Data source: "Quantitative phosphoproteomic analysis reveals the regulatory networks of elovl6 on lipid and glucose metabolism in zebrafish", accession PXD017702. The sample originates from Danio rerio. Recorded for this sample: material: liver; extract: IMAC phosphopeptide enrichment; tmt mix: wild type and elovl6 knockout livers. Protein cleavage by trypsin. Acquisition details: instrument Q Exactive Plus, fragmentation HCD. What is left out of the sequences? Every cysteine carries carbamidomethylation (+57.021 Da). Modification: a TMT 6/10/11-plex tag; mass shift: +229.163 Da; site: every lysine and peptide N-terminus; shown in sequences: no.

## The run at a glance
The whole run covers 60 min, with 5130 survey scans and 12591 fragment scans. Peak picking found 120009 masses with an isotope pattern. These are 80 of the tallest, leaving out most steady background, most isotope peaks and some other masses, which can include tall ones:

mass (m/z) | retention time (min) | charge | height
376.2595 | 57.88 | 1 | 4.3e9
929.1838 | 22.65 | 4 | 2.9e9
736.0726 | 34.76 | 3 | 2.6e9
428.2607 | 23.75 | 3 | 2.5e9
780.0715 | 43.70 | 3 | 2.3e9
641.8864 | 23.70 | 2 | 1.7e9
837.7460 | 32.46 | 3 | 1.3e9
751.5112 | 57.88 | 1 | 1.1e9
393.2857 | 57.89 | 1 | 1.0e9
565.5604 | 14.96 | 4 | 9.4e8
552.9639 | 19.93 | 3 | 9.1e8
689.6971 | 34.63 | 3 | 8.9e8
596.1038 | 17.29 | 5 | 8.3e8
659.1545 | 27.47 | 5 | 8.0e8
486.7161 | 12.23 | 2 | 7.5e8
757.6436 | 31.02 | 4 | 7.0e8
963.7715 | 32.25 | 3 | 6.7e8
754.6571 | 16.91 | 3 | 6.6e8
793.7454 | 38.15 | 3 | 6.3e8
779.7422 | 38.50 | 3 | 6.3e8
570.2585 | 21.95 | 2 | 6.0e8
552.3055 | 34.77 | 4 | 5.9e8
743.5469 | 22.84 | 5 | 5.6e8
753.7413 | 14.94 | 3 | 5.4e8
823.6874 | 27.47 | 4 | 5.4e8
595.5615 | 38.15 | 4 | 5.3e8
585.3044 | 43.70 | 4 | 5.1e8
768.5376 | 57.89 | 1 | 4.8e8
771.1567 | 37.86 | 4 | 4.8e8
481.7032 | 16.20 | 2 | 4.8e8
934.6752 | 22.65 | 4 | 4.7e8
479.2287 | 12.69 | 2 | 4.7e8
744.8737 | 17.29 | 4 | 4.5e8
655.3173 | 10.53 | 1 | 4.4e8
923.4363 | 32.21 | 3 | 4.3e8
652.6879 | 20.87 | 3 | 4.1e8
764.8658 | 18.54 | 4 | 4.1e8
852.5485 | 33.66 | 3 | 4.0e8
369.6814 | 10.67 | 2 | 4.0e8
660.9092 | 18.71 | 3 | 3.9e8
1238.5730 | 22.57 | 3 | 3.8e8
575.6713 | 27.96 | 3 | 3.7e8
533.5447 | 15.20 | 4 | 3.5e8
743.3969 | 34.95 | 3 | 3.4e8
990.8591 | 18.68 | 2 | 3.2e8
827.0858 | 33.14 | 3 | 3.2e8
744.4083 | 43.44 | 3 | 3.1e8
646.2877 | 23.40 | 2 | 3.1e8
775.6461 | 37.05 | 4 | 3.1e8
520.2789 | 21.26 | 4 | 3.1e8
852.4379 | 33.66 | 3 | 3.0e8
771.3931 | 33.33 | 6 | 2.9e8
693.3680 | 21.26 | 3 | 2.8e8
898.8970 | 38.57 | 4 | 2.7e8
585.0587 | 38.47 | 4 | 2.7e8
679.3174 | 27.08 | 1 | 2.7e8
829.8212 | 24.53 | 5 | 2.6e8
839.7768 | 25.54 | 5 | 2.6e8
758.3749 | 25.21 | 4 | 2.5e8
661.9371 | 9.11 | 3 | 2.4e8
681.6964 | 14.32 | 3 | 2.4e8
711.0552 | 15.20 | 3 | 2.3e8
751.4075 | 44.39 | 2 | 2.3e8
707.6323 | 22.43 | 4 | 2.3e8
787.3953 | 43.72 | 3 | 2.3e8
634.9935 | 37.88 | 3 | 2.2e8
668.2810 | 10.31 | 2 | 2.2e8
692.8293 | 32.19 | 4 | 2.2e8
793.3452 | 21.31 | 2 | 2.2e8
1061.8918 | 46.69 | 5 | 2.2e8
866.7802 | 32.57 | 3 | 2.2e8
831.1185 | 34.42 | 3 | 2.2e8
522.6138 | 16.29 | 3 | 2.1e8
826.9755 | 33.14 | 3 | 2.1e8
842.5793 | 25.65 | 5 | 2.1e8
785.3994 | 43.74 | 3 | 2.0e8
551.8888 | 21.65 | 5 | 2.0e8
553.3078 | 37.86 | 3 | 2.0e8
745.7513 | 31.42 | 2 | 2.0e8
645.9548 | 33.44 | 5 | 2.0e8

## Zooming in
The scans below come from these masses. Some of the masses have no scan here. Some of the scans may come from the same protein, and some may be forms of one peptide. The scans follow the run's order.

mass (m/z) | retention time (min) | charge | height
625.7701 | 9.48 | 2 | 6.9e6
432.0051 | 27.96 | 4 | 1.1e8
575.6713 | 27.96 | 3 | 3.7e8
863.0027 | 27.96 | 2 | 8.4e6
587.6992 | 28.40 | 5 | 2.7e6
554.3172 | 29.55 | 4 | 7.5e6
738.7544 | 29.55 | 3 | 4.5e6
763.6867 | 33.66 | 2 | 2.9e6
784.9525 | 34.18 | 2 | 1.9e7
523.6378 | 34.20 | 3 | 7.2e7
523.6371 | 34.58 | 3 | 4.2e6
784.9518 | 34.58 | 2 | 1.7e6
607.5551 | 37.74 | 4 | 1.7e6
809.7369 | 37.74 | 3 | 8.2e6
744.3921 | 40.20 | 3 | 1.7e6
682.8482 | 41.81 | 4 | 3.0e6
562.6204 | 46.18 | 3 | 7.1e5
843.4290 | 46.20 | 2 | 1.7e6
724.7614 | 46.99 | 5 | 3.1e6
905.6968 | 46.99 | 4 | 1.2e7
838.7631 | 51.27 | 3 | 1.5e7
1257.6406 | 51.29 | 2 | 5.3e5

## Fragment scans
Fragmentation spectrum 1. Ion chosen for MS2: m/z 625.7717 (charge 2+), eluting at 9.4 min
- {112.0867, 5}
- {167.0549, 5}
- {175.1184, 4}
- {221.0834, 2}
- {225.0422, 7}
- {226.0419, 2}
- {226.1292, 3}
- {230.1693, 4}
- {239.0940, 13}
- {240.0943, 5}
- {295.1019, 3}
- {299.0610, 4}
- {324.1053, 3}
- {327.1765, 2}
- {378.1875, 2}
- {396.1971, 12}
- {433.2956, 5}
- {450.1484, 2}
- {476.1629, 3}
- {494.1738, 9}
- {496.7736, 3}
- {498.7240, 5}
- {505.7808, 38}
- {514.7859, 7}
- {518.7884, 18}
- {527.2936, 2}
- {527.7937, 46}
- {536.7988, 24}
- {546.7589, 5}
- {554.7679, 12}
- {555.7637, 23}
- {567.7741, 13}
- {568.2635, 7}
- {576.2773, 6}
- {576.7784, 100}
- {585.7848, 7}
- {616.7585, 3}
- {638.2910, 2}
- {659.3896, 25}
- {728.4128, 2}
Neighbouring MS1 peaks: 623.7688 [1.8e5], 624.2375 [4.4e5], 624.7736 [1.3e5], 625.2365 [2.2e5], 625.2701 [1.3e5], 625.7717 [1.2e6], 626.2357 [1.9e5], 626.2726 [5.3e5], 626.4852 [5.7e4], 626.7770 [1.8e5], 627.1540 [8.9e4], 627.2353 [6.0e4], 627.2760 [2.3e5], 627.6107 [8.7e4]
Peptide: unassigned

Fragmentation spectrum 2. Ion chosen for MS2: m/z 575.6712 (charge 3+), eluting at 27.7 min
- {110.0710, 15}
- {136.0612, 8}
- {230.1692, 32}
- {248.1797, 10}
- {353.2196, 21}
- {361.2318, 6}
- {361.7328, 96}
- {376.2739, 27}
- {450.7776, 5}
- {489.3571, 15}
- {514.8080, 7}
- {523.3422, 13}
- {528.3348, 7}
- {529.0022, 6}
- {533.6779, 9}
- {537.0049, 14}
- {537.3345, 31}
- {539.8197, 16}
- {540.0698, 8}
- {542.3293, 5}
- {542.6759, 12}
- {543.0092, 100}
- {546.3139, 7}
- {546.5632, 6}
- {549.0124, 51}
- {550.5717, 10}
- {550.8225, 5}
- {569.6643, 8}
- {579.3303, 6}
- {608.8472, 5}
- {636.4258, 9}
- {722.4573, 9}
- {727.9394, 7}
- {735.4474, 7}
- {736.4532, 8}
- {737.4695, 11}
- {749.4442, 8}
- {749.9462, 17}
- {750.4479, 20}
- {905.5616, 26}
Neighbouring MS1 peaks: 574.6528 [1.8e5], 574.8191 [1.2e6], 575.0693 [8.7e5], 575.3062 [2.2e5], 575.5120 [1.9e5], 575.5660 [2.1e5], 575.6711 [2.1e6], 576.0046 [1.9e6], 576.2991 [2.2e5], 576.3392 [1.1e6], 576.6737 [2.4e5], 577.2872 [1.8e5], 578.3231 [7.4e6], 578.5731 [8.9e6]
Peptide: RRPT(ph)PATLFK
Reliability: confident, 99%
Runners-up: none in contention
Peaks accounted for:
y1	376.2739
y2	523.3422
y3	636.4258
y4	737.4695
y6	905.5616
b4-H3PO4	722.4573
b4-H3PO4 2+	361.7328
parent-H3PO4 3+	543.0092
parent-H2O 3+	569.6643
intact tag	230.1692

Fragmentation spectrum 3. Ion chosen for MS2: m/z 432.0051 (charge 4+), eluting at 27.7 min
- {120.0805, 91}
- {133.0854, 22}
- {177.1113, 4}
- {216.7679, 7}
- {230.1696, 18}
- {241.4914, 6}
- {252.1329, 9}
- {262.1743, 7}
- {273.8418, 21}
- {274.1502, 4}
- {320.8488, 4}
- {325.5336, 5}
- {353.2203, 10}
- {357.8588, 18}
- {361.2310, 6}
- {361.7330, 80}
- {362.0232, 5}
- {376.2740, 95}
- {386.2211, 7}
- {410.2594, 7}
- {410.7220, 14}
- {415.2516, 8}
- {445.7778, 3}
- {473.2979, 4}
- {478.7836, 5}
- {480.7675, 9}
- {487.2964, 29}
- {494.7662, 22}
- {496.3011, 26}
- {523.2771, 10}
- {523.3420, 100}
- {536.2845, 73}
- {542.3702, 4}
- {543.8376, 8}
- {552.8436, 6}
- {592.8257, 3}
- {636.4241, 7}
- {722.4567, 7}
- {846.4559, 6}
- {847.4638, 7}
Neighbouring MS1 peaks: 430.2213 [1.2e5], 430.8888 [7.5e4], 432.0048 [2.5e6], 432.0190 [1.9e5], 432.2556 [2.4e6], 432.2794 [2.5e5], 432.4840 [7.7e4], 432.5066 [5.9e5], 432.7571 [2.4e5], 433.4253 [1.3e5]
The same neutral mass as scan 2, at another charge and at about the same time. The peaks in common include that scan's y1, y2 and y3.
Peptide: RRPT(ph)PATLFK
Reliability: confident, 99%
Runners-up: none in contention
Peaks accounted for:
y1	376.2740
y2	523.3420
y2 2+	262.1743
y3	636.4241
b2	542.3702
b4 2+	410.7220
b4 3+	274.1502
b6 2+	494.7662
b4-H3PO4	722.4567
b4-H3PO4 2+	361.7330
b5-H3PO4 2+	410.2594
b6-H3PO4 2+	445.7778
b7-H3PO4 2+	496.3011
b7-H2O 2+	536.2845
b8-H3PO4 2+	552.8436
b8-H2O 2+	592.8257
Imm-F	120.0805
intact tag	230.1696

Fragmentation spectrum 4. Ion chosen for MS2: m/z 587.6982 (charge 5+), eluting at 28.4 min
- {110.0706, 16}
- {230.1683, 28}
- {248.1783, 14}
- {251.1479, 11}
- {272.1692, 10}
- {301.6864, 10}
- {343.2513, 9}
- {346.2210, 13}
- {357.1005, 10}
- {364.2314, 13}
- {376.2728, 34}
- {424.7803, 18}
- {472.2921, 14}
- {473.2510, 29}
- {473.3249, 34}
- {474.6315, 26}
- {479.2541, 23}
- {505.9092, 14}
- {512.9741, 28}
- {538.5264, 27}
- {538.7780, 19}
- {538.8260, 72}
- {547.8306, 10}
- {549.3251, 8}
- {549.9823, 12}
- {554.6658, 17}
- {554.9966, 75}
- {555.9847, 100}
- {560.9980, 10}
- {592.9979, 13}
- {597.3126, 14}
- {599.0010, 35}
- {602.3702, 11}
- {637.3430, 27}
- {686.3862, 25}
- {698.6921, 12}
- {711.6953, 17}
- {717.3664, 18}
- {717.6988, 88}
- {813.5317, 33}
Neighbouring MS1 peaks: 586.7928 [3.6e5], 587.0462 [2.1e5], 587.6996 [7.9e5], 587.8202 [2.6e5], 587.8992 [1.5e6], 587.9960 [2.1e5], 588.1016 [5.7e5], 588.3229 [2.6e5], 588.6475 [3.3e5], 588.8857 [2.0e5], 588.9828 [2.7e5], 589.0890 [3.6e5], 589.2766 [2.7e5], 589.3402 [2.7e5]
Peptide: IEDVGS(ph)DDEEDTKDKDK
Reliability: likely, 75%
Runners-up: IEDVGSDDEEDT(ph)KDKDK (unlikely, 20%)
The site of the modification is ambiguous.
Peaks accounted for (best match):
y1	376.2728
y3 2+	424.7803
y6 3+	474.6315
y7 3+	512.9741
y8 3+	555.9847
y9 3+	599.0010
y10 3+	637.3430
b1	343.2513
b2	472.2921
b4	686.3862
intact tag	230.1683

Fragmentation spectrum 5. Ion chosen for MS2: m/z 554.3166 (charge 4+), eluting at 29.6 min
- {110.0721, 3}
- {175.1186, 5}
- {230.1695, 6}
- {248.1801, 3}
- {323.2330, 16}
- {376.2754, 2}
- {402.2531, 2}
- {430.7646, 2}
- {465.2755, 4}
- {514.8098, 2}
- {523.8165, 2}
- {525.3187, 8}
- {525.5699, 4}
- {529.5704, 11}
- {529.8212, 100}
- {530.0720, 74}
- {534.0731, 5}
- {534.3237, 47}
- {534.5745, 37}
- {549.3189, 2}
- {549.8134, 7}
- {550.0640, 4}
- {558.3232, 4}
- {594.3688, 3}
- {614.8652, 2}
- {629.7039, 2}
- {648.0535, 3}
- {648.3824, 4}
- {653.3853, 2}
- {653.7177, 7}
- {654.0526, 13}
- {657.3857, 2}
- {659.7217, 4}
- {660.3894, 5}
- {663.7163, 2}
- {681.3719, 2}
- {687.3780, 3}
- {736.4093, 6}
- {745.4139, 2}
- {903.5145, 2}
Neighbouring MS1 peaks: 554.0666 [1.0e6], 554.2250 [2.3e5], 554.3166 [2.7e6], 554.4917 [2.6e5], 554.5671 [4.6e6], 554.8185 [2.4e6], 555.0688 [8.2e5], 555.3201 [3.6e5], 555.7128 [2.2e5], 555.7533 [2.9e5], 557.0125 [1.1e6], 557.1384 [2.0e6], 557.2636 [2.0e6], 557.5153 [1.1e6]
Peptide: SKEGS(ph)VSIQDIKR
Reliability: confident, 98%
Runners-up: none in contention
Peaks accounted for:
y1	175.1186
y3 2+	323.2330
y8 2+	594.3688
b3 2+	402.2531
b4 2+	430.7646
y10-H3PO4 2+	657.3857
b5-H3PO4 2+	465.2755
b6-H3PO4 2+	514.8098
b7-H3PO4 2+	558.3232
b8-H3PO4 2+	614.8652
b10-H3PO4 2+	736.4093
parent-H3PO4 4+	529.8212
parent-H2O 4+	549.8134
parent-NH3 4+	550.0640
intact tag	230.1695
parent-H3PO4 4+ M+1	530.0720

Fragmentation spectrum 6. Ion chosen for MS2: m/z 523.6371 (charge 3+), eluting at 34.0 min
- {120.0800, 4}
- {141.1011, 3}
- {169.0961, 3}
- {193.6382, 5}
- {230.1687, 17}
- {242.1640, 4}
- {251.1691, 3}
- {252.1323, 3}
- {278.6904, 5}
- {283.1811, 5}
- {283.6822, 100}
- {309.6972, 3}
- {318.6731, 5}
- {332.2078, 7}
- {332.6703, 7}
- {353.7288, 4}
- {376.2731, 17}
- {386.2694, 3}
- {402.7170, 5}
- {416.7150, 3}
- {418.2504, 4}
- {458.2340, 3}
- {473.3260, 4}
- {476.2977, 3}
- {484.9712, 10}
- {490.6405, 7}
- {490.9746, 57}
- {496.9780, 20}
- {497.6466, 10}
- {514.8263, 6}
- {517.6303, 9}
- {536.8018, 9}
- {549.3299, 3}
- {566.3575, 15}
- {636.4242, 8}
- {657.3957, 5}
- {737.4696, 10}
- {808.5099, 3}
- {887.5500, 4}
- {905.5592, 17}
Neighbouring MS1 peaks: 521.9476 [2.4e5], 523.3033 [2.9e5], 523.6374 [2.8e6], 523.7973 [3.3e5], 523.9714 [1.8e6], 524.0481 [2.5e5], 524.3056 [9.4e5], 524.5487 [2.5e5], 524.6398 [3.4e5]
Against scan 3, the neutral mass is about 156.10 Da lighter. The peaks in common include that scan's y1 and y3. Shifted by that mass, divided by the ion's charge: that scan's b2 to 386.2694 (b1 here), b4 2+ to 332.6703 (b3 2+ here), b6 2+ to 416.7150 (b5 2+ here).
Peptide: RPT(ph)PATLFK
Reliability: confident, 99%
Runners-up: none in contention
Peaks accounted for:
y1	376.2731
y3	636.4242
y4	737.4696
y5	808.5099
y6	905.5592
b1	386.2694
b1 2+	193.6382
b2 2+	242.1640
b3 2+	332.6703
b5 2+	416.7150
y6-H2O	887.5500
b3-H3PO4	566.3575
b3-H3PO4 2+	283.6822
b4-H3PO4 2+	332.2078
b6-H3PO4 2+	418.2504
b6-H2O 2+	458.2340
parent-H3PO4 3+	490.9746
parent-H2O 3+	517.6303
int(PA-CO)	141.1011
int(PA)	169.0961
Imm-F	120.0800
intact tag	230.1687

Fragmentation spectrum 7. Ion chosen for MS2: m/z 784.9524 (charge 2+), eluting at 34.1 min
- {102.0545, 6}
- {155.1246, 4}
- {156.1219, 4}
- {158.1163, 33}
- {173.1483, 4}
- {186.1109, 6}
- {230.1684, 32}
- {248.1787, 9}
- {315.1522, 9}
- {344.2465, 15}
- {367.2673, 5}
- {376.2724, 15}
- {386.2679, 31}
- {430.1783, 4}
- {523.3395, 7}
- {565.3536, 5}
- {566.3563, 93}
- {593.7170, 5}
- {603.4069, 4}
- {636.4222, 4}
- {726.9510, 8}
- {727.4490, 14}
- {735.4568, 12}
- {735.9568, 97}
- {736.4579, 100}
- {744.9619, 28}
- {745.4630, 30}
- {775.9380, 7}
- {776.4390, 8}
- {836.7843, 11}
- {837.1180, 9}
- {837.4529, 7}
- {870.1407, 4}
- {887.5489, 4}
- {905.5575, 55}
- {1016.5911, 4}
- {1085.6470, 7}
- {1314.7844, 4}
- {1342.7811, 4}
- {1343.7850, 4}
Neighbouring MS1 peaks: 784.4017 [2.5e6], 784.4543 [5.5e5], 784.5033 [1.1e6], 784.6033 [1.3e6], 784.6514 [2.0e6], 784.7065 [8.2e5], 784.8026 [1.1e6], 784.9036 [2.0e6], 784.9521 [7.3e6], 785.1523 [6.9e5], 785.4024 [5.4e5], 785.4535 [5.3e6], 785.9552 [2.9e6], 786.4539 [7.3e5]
The same neutral mass as scan 6, in a different charge state and at about the same time. Recurring here: that scan's b1, y1, y3 and y6.
Peptide: RPT(ph)PATLFK
Reliability: confident, 99%
Runners-up: none in contention
Peaks accounted for:
y1	376.2724
y2	523.3395
y3	636.4222
y6	905.5575
b1	386.2679
y6-H2O	887.5489
y8-H3PO4	1085.6470
b3-H3PO4	566.3563
parent-H3PO4 2+	735.9568
parent-H2O 2+	775.9380
parent-NH3 2+	776.4390
intact tag	230.1684
parent-H3PO4 2+ M+1	736.4579

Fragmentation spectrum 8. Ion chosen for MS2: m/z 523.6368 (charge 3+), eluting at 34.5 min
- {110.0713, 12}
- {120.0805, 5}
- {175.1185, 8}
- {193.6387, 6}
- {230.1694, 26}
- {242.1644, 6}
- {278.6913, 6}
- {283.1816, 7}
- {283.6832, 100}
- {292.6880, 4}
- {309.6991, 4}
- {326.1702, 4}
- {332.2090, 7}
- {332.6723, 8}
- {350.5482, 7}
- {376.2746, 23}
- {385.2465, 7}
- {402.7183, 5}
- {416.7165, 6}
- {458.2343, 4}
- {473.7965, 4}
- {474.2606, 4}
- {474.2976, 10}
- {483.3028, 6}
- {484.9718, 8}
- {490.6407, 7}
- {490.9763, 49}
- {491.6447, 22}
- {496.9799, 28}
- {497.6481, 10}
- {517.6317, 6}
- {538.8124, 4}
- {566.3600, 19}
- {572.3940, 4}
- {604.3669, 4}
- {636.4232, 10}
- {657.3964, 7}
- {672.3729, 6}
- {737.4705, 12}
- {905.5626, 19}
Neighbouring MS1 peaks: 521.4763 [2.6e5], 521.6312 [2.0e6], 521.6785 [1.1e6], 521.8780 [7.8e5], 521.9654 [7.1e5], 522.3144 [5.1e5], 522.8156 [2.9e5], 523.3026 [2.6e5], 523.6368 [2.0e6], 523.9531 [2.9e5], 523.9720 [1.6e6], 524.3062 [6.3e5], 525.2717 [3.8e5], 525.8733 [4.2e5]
Same precursor as scan 6. Shared peaks include scan 6's b1 2+, b2 2+, b3 2+, b5 2+, y1, y3, y4 and y6.
Peptide: RPT(ph)PATLFK
Reliability: confident, 99%
Runners-up: none in contention
Peaks accounted for:
y1	376.2746
y3	636.4232
y4	737.4705
y6	905.5626
b1 2+	193.6387
b2 2+	242.1644
b3 2+	332.6723
b5 2+	416.7165
b3-H3PO4	566.3600
b3-H3PO4 2+	283.6832
b4-H3PO4 2+	332.2090
b6-H2O 2+	458.2343
parent-H3PO4 3+	490.9763
parent-H2O 3+	517.6317
Imm-F	120.0805
intact tag	230.1694

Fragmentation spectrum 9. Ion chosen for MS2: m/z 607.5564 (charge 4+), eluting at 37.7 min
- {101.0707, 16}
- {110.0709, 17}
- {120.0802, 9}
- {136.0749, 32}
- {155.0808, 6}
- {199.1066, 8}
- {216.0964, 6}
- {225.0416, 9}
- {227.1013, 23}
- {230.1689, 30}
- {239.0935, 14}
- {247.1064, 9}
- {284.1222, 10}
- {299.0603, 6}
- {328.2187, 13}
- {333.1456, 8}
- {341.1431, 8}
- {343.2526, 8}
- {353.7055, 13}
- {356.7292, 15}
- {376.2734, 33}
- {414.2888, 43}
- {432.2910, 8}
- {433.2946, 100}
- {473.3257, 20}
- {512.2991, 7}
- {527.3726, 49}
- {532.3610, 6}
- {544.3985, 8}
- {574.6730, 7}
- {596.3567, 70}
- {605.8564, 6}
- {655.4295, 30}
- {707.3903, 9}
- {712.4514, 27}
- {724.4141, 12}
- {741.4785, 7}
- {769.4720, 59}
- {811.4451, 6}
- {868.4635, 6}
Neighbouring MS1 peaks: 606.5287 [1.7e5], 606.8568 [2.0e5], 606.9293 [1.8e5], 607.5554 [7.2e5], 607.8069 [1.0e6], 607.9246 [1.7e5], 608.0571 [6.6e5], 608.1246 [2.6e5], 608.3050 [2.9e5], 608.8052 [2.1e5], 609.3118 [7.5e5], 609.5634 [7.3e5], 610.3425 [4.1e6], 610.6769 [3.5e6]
Peptide: LALQGGPEGGADS(ph)PGSQYGK
Reliability: confident, 99%
Runners-up: none in contention
Peaks accounted for:
y1	376.2734
y2	433.2946
y3	596.3567
y4	724.4141
y5	811.4451
y6	868.4635
b1	343.2526
b2	414.2888
b3	527.3726
b4	655.4295
b5	712.4514
b6	769.4720
y4-NH3	707.3903
a6	741.4785
int(GP)	155.0808
int(PE-CO)	199.1066
int(SQ)	216.0964
int(PE)	227.1013
int(GPE)	284.1222
int(GGPE)	341.1431
Imm-Q	101.0707
Imm-Y	136.0749
intact tag	230.1689

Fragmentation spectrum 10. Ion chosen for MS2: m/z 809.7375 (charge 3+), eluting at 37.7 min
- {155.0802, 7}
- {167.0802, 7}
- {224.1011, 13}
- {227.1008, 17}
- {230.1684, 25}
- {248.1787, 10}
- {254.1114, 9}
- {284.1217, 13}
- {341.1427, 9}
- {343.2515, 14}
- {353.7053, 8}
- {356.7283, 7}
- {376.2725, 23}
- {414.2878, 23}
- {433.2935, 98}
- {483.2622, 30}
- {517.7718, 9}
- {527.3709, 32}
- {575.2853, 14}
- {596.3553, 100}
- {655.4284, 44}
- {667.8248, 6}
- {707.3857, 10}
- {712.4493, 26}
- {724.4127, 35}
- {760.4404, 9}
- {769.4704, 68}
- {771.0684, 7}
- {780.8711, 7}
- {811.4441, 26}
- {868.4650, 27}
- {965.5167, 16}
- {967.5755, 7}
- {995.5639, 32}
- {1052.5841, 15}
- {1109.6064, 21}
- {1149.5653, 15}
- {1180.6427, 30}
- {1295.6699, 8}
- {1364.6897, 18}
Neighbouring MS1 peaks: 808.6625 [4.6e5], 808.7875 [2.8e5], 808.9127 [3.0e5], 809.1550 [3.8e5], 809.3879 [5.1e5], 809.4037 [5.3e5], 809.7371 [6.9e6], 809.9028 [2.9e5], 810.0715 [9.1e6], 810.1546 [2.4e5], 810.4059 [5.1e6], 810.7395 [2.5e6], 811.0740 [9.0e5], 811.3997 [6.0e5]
The same neutral mass as scan 9, in a different charge state and at about the same time. The peaks in common include that scan's b5, b6, y1, y2, y3, y4, y5 and y6.
Peptide: LALQGGPEGGADS(ph)PGSQYGK
Reliability: confident, 99%
Runners-up: none in contention
Peaks accounted for:
y1	376.2725
y2	433.2935
y3	596.3553
y4	724.4127
y5	811.4441
y6	868.4650
y7	965.5167
y7 2+	483.2622
b1	343.2515
b2	414.2878
b3	527.3709
b4	655.4284
b5	712.4493
b6	769.4704
b8	995.5639
b9	1052.5841
b10	1109.6064
b11	1180.6427
b12	1295.6699
y4-NH3	707.3857
y8-H3PO4 2+	517.7718
y9-H3PO4	1149.5653
y9-H3PO4 2+	575.2853
y12-H3PO4 2+	667.8248
y14-H3PO4 2+	780.8711
b13-H3PO4	1364.6897
a8	967.5755
int(GP)	155.0802
int(PE)	227.1008
int(GPE)	284.1217
int(GGPE)	341.1427
intact tag	230.1684

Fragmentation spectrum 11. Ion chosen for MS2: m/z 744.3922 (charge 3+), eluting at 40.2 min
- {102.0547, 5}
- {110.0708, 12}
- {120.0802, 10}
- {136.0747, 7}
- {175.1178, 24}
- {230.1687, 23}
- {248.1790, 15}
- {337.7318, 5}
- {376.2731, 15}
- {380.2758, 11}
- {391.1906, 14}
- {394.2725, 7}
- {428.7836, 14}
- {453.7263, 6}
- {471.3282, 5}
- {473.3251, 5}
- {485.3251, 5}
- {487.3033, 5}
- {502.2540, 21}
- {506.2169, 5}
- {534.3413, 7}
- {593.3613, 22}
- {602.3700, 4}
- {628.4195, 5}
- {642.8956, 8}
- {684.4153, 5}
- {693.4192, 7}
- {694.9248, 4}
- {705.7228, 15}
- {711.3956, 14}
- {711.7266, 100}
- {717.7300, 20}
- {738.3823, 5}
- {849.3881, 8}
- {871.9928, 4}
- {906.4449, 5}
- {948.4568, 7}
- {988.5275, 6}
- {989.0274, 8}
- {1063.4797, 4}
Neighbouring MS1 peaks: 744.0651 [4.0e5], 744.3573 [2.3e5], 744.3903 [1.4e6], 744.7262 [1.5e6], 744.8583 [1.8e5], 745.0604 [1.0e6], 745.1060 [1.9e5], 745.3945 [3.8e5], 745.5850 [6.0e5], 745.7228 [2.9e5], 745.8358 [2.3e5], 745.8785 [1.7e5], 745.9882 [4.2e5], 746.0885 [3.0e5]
Peptide: KSIS(ph)LTDVTLEDTDR
Reliability: confident, 98%
Runners-up: none in contention
Peaks accounted for:
y1	175.1178
y3	391.1906
y4	506.2169
y7	849.3881
y8	948.4568
y9	1063.4797
b2 2+	337.7318
b3 2+	394.2725
b4-H3PO4 2+	428.7836
b5-H3PO4 2+	485.3251
b7-H3PO4 2+	593.3613
b8-H3PO4 2+	642.8956
b9-H3PO4 2+	693.4192
b12-H3PO4 2+	871.9928
parent-H3PO4 3+	711.7266
parent-H2O 3+	738.3823
Imm-E	102.0547
intact tag	230.1687

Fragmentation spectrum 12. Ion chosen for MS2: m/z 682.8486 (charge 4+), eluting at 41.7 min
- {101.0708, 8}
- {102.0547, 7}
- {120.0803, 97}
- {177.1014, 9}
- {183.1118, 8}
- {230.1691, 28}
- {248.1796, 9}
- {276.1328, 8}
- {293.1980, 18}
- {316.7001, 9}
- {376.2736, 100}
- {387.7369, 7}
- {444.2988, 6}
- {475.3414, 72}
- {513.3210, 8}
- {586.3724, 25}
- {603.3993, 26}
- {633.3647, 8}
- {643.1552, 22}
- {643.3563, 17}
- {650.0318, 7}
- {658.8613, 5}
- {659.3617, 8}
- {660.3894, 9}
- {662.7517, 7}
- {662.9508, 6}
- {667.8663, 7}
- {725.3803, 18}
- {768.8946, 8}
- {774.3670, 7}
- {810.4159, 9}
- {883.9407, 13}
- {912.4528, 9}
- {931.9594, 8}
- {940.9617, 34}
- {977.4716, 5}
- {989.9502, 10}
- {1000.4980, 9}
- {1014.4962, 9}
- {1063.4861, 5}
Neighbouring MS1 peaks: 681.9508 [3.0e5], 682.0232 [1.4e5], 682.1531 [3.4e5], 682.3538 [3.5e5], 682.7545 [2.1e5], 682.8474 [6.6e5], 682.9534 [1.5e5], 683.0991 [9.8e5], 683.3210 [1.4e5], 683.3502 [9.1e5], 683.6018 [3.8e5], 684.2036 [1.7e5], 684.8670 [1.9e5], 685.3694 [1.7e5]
Peptide: TLS(ph)FSDDKDSTEGGFQVK
Reliability: likely, 80%
Runners-up: TLSFS(ph)DDKDSTEGGFQVK (unlikely, 15%)
The site of the modification is ambiguous.
Peaks accounted for (best match):
y1	376.2736
y2	475.3414
y3	603.3993
b2	444.2988
b9 2+	774.3670
b14 2+	989.9502
b15 2+	1063.4861
y3-NH3	586.3724
b3-H3PO4	513.3210
b4-H3PO4	660.3894
b7-H3PO4	977.4716
b8-H3PO4 2+	667.8663
b9-H3PO4 2+	725.3803
b10-H3PO4 2+	768.8946
b12-H3PO4 2+	883.9407
b13-H3PO4 2+	912.4528
b14-H3PO4 2+	940.9617
b15-H3PO4 2+	1014.4962
int(FQ)	276.1328
Imm-Q	101.0708
Imm-E	102.0547
Imm-F	120.0803
intact tag	230.1691

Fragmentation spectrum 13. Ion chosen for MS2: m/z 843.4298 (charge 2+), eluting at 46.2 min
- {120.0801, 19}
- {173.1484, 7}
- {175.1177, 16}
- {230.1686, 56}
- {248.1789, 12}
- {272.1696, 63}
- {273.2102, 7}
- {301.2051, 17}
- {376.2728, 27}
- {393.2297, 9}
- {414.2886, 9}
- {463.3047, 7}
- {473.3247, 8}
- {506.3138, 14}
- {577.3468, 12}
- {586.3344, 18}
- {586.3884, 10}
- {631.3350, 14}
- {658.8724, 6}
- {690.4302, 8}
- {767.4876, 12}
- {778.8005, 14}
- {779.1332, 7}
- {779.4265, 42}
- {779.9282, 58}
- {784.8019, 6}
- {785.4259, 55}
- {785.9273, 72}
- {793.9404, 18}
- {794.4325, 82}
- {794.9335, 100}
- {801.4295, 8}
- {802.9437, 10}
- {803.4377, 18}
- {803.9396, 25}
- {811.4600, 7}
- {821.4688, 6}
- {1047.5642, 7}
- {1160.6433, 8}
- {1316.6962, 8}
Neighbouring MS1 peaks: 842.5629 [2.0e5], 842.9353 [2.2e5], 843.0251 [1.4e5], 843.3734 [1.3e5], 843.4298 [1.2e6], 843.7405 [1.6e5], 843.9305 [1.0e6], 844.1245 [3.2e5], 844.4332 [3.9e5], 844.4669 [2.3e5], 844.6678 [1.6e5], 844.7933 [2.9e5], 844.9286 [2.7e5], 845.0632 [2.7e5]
Peptide: ALGDFNSLISS(ph)PR
Reliability: probable, 90%
Runners-up: ALGDFNSLIS(ph)SPR (unlikely, 5%)
The site of the modification is ambiguous.
Peaks accounted for (best match):
y1	175.1177
y2	272.1696
b1	301.2051
b2	414.2886
b4	586.3344
b8	1047.5642
b9	1160.6433
b11-H3PO4	1316.6962
a1	273.2102
parent-H3PO4 2+	794.4325
Imm-F	120.0801
intact tag	230.1686
parent-H3PO4 2+ M+1	794.9335

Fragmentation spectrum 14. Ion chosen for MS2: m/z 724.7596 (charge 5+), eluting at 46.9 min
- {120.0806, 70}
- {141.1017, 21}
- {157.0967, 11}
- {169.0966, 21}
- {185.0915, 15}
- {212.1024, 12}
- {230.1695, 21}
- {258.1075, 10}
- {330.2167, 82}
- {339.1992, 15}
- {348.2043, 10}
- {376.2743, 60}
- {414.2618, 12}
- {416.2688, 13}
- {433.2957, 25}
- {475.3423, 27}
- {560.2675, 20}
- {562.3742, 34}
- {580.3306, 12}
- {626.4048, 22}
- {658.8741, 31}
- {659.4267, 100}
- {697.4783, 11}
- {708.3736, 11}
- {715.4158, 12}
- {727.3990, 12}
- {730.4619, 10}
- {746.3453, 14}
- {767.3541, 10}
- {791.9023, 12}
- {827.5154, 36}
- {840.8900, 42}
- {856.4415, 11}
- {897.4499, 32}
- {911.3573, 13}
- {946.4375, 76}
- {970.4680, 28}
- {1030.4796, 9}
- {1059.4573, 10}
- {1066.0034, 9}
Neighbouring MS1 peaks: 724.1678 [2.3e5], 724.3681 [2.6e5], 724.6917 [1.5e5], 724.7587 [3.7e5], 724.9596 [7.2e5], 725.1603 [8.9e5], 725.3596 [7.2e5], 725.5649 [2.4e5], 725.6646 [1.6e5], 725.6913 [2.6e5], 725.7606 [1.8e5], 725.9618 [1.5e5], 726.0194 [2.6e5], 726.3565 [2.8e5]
Peptide: SCT(ph)WPLPRPEFPNPAAADSNTSSPAPSVK
Reliability: possible, 45%
Runners-up: S(ph)CTWPLPRPEFPNPAAADSNTSSPAPSVK (possible, 45%)
The site of the modification is ambiguous.
Peaks accounted for (best match):
y1	376.2743
y2	475.3423
y3	562.3742
y4	659.4267
y4 2+	330.2167
y5	730.4619
y6	827.5154
y6 2+	414.2618
b10 2+	767.3541
b11 2+	840.8900
b13 2+	946.4375
b15 2+	1030.4796
b16 2+	1066.0034
y16-NH3 2+	856.4415
b3-H3PO4	560.2675
b4-H3PO4	746.3453
b11-H3PO4 2+	791.9023
b13-H3PO4 2+	897.4499
int(PA-CO)	141.1017
int(SP-CO)	157.0967
int(PA)	169.0966
int(SP)	185.0915
int(PN)	212.1024
int(AAD)	258.1075
Imm-F	120.0806
intact tag	230.1695

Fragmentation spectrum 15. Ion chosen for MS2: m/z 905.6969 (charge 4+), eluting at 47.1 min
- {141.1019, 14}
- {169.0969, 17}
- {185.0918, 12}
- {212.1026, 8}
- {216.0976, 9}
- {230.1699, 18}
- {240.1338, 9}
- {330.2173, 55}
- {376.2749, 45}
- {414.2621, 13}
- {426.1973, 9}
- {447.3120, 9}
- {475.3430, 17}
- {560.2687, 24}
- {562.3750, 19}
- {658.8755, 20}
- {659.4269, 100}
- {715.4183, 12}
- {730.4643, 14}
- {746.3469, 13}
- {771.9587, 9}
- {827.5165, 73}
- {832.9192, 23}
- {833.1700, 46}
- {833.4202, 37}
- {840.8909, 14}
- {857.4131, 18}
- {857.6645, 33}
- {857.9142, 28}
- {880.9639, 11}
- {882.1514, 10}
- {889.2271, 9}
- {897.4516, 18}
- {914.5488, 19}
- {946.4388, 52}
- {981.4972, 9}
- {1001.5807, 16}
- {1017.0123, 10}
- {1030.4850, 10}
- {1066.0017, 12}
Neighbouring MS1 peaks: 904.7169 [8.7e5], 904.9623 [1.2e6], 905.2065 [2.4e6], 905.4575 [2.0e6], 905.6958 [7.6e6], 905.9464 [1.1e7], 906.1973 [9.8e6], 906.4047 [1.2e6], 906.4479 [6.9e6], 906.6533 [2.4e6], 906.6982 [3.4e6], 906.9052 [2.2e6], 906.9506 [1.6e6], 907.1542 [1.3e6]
Peptide: S(ph)CTWPLPRPEFPNPAAADSNTSSPAPSVK
Reliability: possible, 60%
Runners-up: SCT(ph)WPLPRPEFPNPAAADSNTSSPAPSVK (possible, 40%)
The site of the modification is ambiguous.
Peaks accounted for (best match):
y1	376.2749
y2	475.3430
y3	562.3750
y4	659.4269
y4 2+	330.2173
y5	730.4643
y6	827.5165
y6 2+	414.2621
y7	914.5488
y8	1001.5807
b11 2+	840.8909
b13 2+	946.4388
b15 2+	1030.4850
b16 2+	1066.0017
b3-H3PO4	560.2687
b4-H3PO4	746.3469
b13-H3PO4 2+	897.4516
b15-H3PO4 2+	981.4972
b16-H3PO4 2+	1017.0123
int(PA-CO)	141.1019
int(PA)	169.0969
int(SP)	185.0918
int(PN)	212.1026
int(NT)	216.0976
int(PAA)	240.1338
int(PAAAD)	426.1973
intact tag	230.1699

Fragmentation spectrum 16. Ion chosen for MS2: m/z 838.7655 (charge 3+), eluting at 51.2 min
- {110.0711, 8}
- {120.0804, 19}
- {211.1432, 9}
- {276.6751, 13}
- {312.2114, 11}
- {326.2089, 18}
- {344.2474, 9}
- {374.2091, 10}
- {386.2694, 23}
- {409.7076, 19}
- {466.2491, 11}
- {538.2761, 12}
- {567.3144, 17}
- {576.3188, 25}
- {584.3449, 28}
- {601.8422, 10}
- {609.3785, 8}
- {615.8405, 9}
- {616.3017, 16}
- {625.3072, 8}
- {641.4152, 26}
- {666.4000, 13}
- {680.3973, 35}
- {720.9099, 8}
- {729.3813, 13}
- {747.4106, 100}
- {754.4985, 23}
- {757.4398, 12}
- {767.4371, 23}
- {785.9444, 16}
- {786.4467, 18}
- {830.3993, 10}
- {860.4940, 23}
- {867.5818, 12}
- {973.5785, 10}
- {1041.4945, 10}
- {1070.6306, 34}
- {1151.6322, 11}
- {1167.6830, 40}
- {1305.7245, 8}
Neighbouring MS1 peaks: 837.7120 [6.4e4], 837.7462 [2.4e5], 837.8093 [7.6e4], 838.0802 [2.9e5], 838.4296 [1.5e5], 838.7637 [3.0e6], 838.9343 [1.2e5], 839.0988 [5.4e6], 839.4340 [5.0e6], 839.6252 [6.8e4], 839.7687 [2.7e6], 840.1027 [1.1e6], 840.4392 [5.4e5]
Peptide: RPS(ph)VS(ph)LGSSSPPLLPSLAGFR
Reliability: confident, 98%
Runners-up: none in contention
Peaks accounted for:
y7	747.4106
y7 2+	374.2091
y8	860.4940
y9	973.5785
y10	1070.6306
y11	1167.6830
y11 2+	584.3449
b1	386.2694
b3-H3PO4 2+	276.6751
b4-H3PO4 2+	326.2089
b5-H3PO4 2+	409.7076
b6-H3PO4 2+	466.2491
b8-H3PO4 2+	538.2761
b10-H3PO4 2+	625.3072
int(PL)	211.1432
Imm-F	120.0804

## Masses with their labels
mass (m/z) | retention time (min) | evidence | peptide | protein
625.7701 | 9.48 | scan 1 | unlabelled | -
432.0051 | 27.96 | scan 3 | RRPT(ph)PATLFK | ppp1r1b
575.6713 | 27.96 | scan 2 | RRPT(ph)PATLFK | ppp1r1b
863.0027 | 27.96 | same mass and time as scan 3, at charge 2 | RRPT(ph)PATLFK | ppp1r1b
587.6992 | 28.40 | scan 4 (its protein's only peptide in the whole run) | IEDVGS(ph)DDEEDTKDKDK (site uncertain) | hsp90ab1 (rests on one peptide)
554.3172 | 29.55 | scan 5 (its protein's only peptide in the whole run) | SKEGS(ph)VSIQDIKR | slka (rests on one peptide)
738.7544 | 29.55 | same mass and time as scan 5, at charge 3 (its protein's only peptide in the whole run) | SKEGS(ph)VSIQDIKR | slka (rests on one peptide)
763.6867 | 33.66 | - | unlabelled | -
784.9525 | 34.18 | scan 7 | RPT(ph)PATLFK | ppp1r1b
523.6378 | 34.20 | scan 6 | RPT(ph)PATLFK | ppp1r1b
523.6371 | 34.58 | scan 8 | RPT(ph)PATLFK | ppp1r1b
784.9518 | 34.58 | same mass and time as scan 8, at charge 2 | RPT(ph)PATLFK | ppp1r1b
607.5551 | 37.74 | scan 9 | LALQGGPEGGADS(ph)PGSQYGK | foxo1a
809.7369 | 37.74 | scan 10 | LALQGGPEGGADS(ph)PGSQYGK | foxo1a
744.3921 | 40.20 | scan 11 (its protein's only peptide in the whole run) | KSIS(ph)LTDVTLEDTDR | als2a (rests on one peptide)
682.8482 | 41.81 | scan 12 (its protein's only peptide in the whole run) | TLS(ph)FSDDKDSTEGGFQVK (site uncertain) | gcfc2 (rests on one peptide)
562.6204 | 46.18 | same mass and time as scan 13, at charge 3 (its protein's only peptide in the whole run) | ALGDFNSLISS(ph)PR (site uncertain) | tulp4a (rests on one peptide)
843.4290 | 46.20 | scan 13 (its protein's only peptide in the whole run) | ALGDFNSLISS(ph)PR (site uncertain) | tulp4a (rests on one peptide)
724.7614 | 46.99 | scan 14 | SCT(ph)WPLPRPEFPNPAAADSNTSSPAPSVK (site uncertain) | foxo1a
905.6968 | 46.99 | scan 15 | S(ph)CTWPLPRPEFPNPAAADSNTSSPAPSVK (site uncertain) | foxo1a
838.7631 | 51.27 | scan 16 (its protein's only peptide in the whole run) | RPS(ph)VS(ph)LGSSSPPLLPSLAGFR | arhgap35a (rests on one peptide)
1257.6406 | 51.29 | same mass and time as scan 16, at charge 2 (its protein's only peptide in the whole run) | RPS(ph)VS(ph)LGSSSPPLLPSLAGFR | arhgap35a (rests on one peptide)

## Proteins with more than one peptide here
- Scans 2, 3, 6, 7 and 8: 2 peptides of Protein phosphatase 1 regulatory subunit 1B (ppp1r1b, E7F7T1). These scans cover residues 42-51 of its 189 residues.
- Scans 9, 10, 14 and 15: 2 peptides of Forkhead box protein O1-A (foxo1a, A3RK74). These scans cover residues 24-52 and 249-268 of its 652 residues.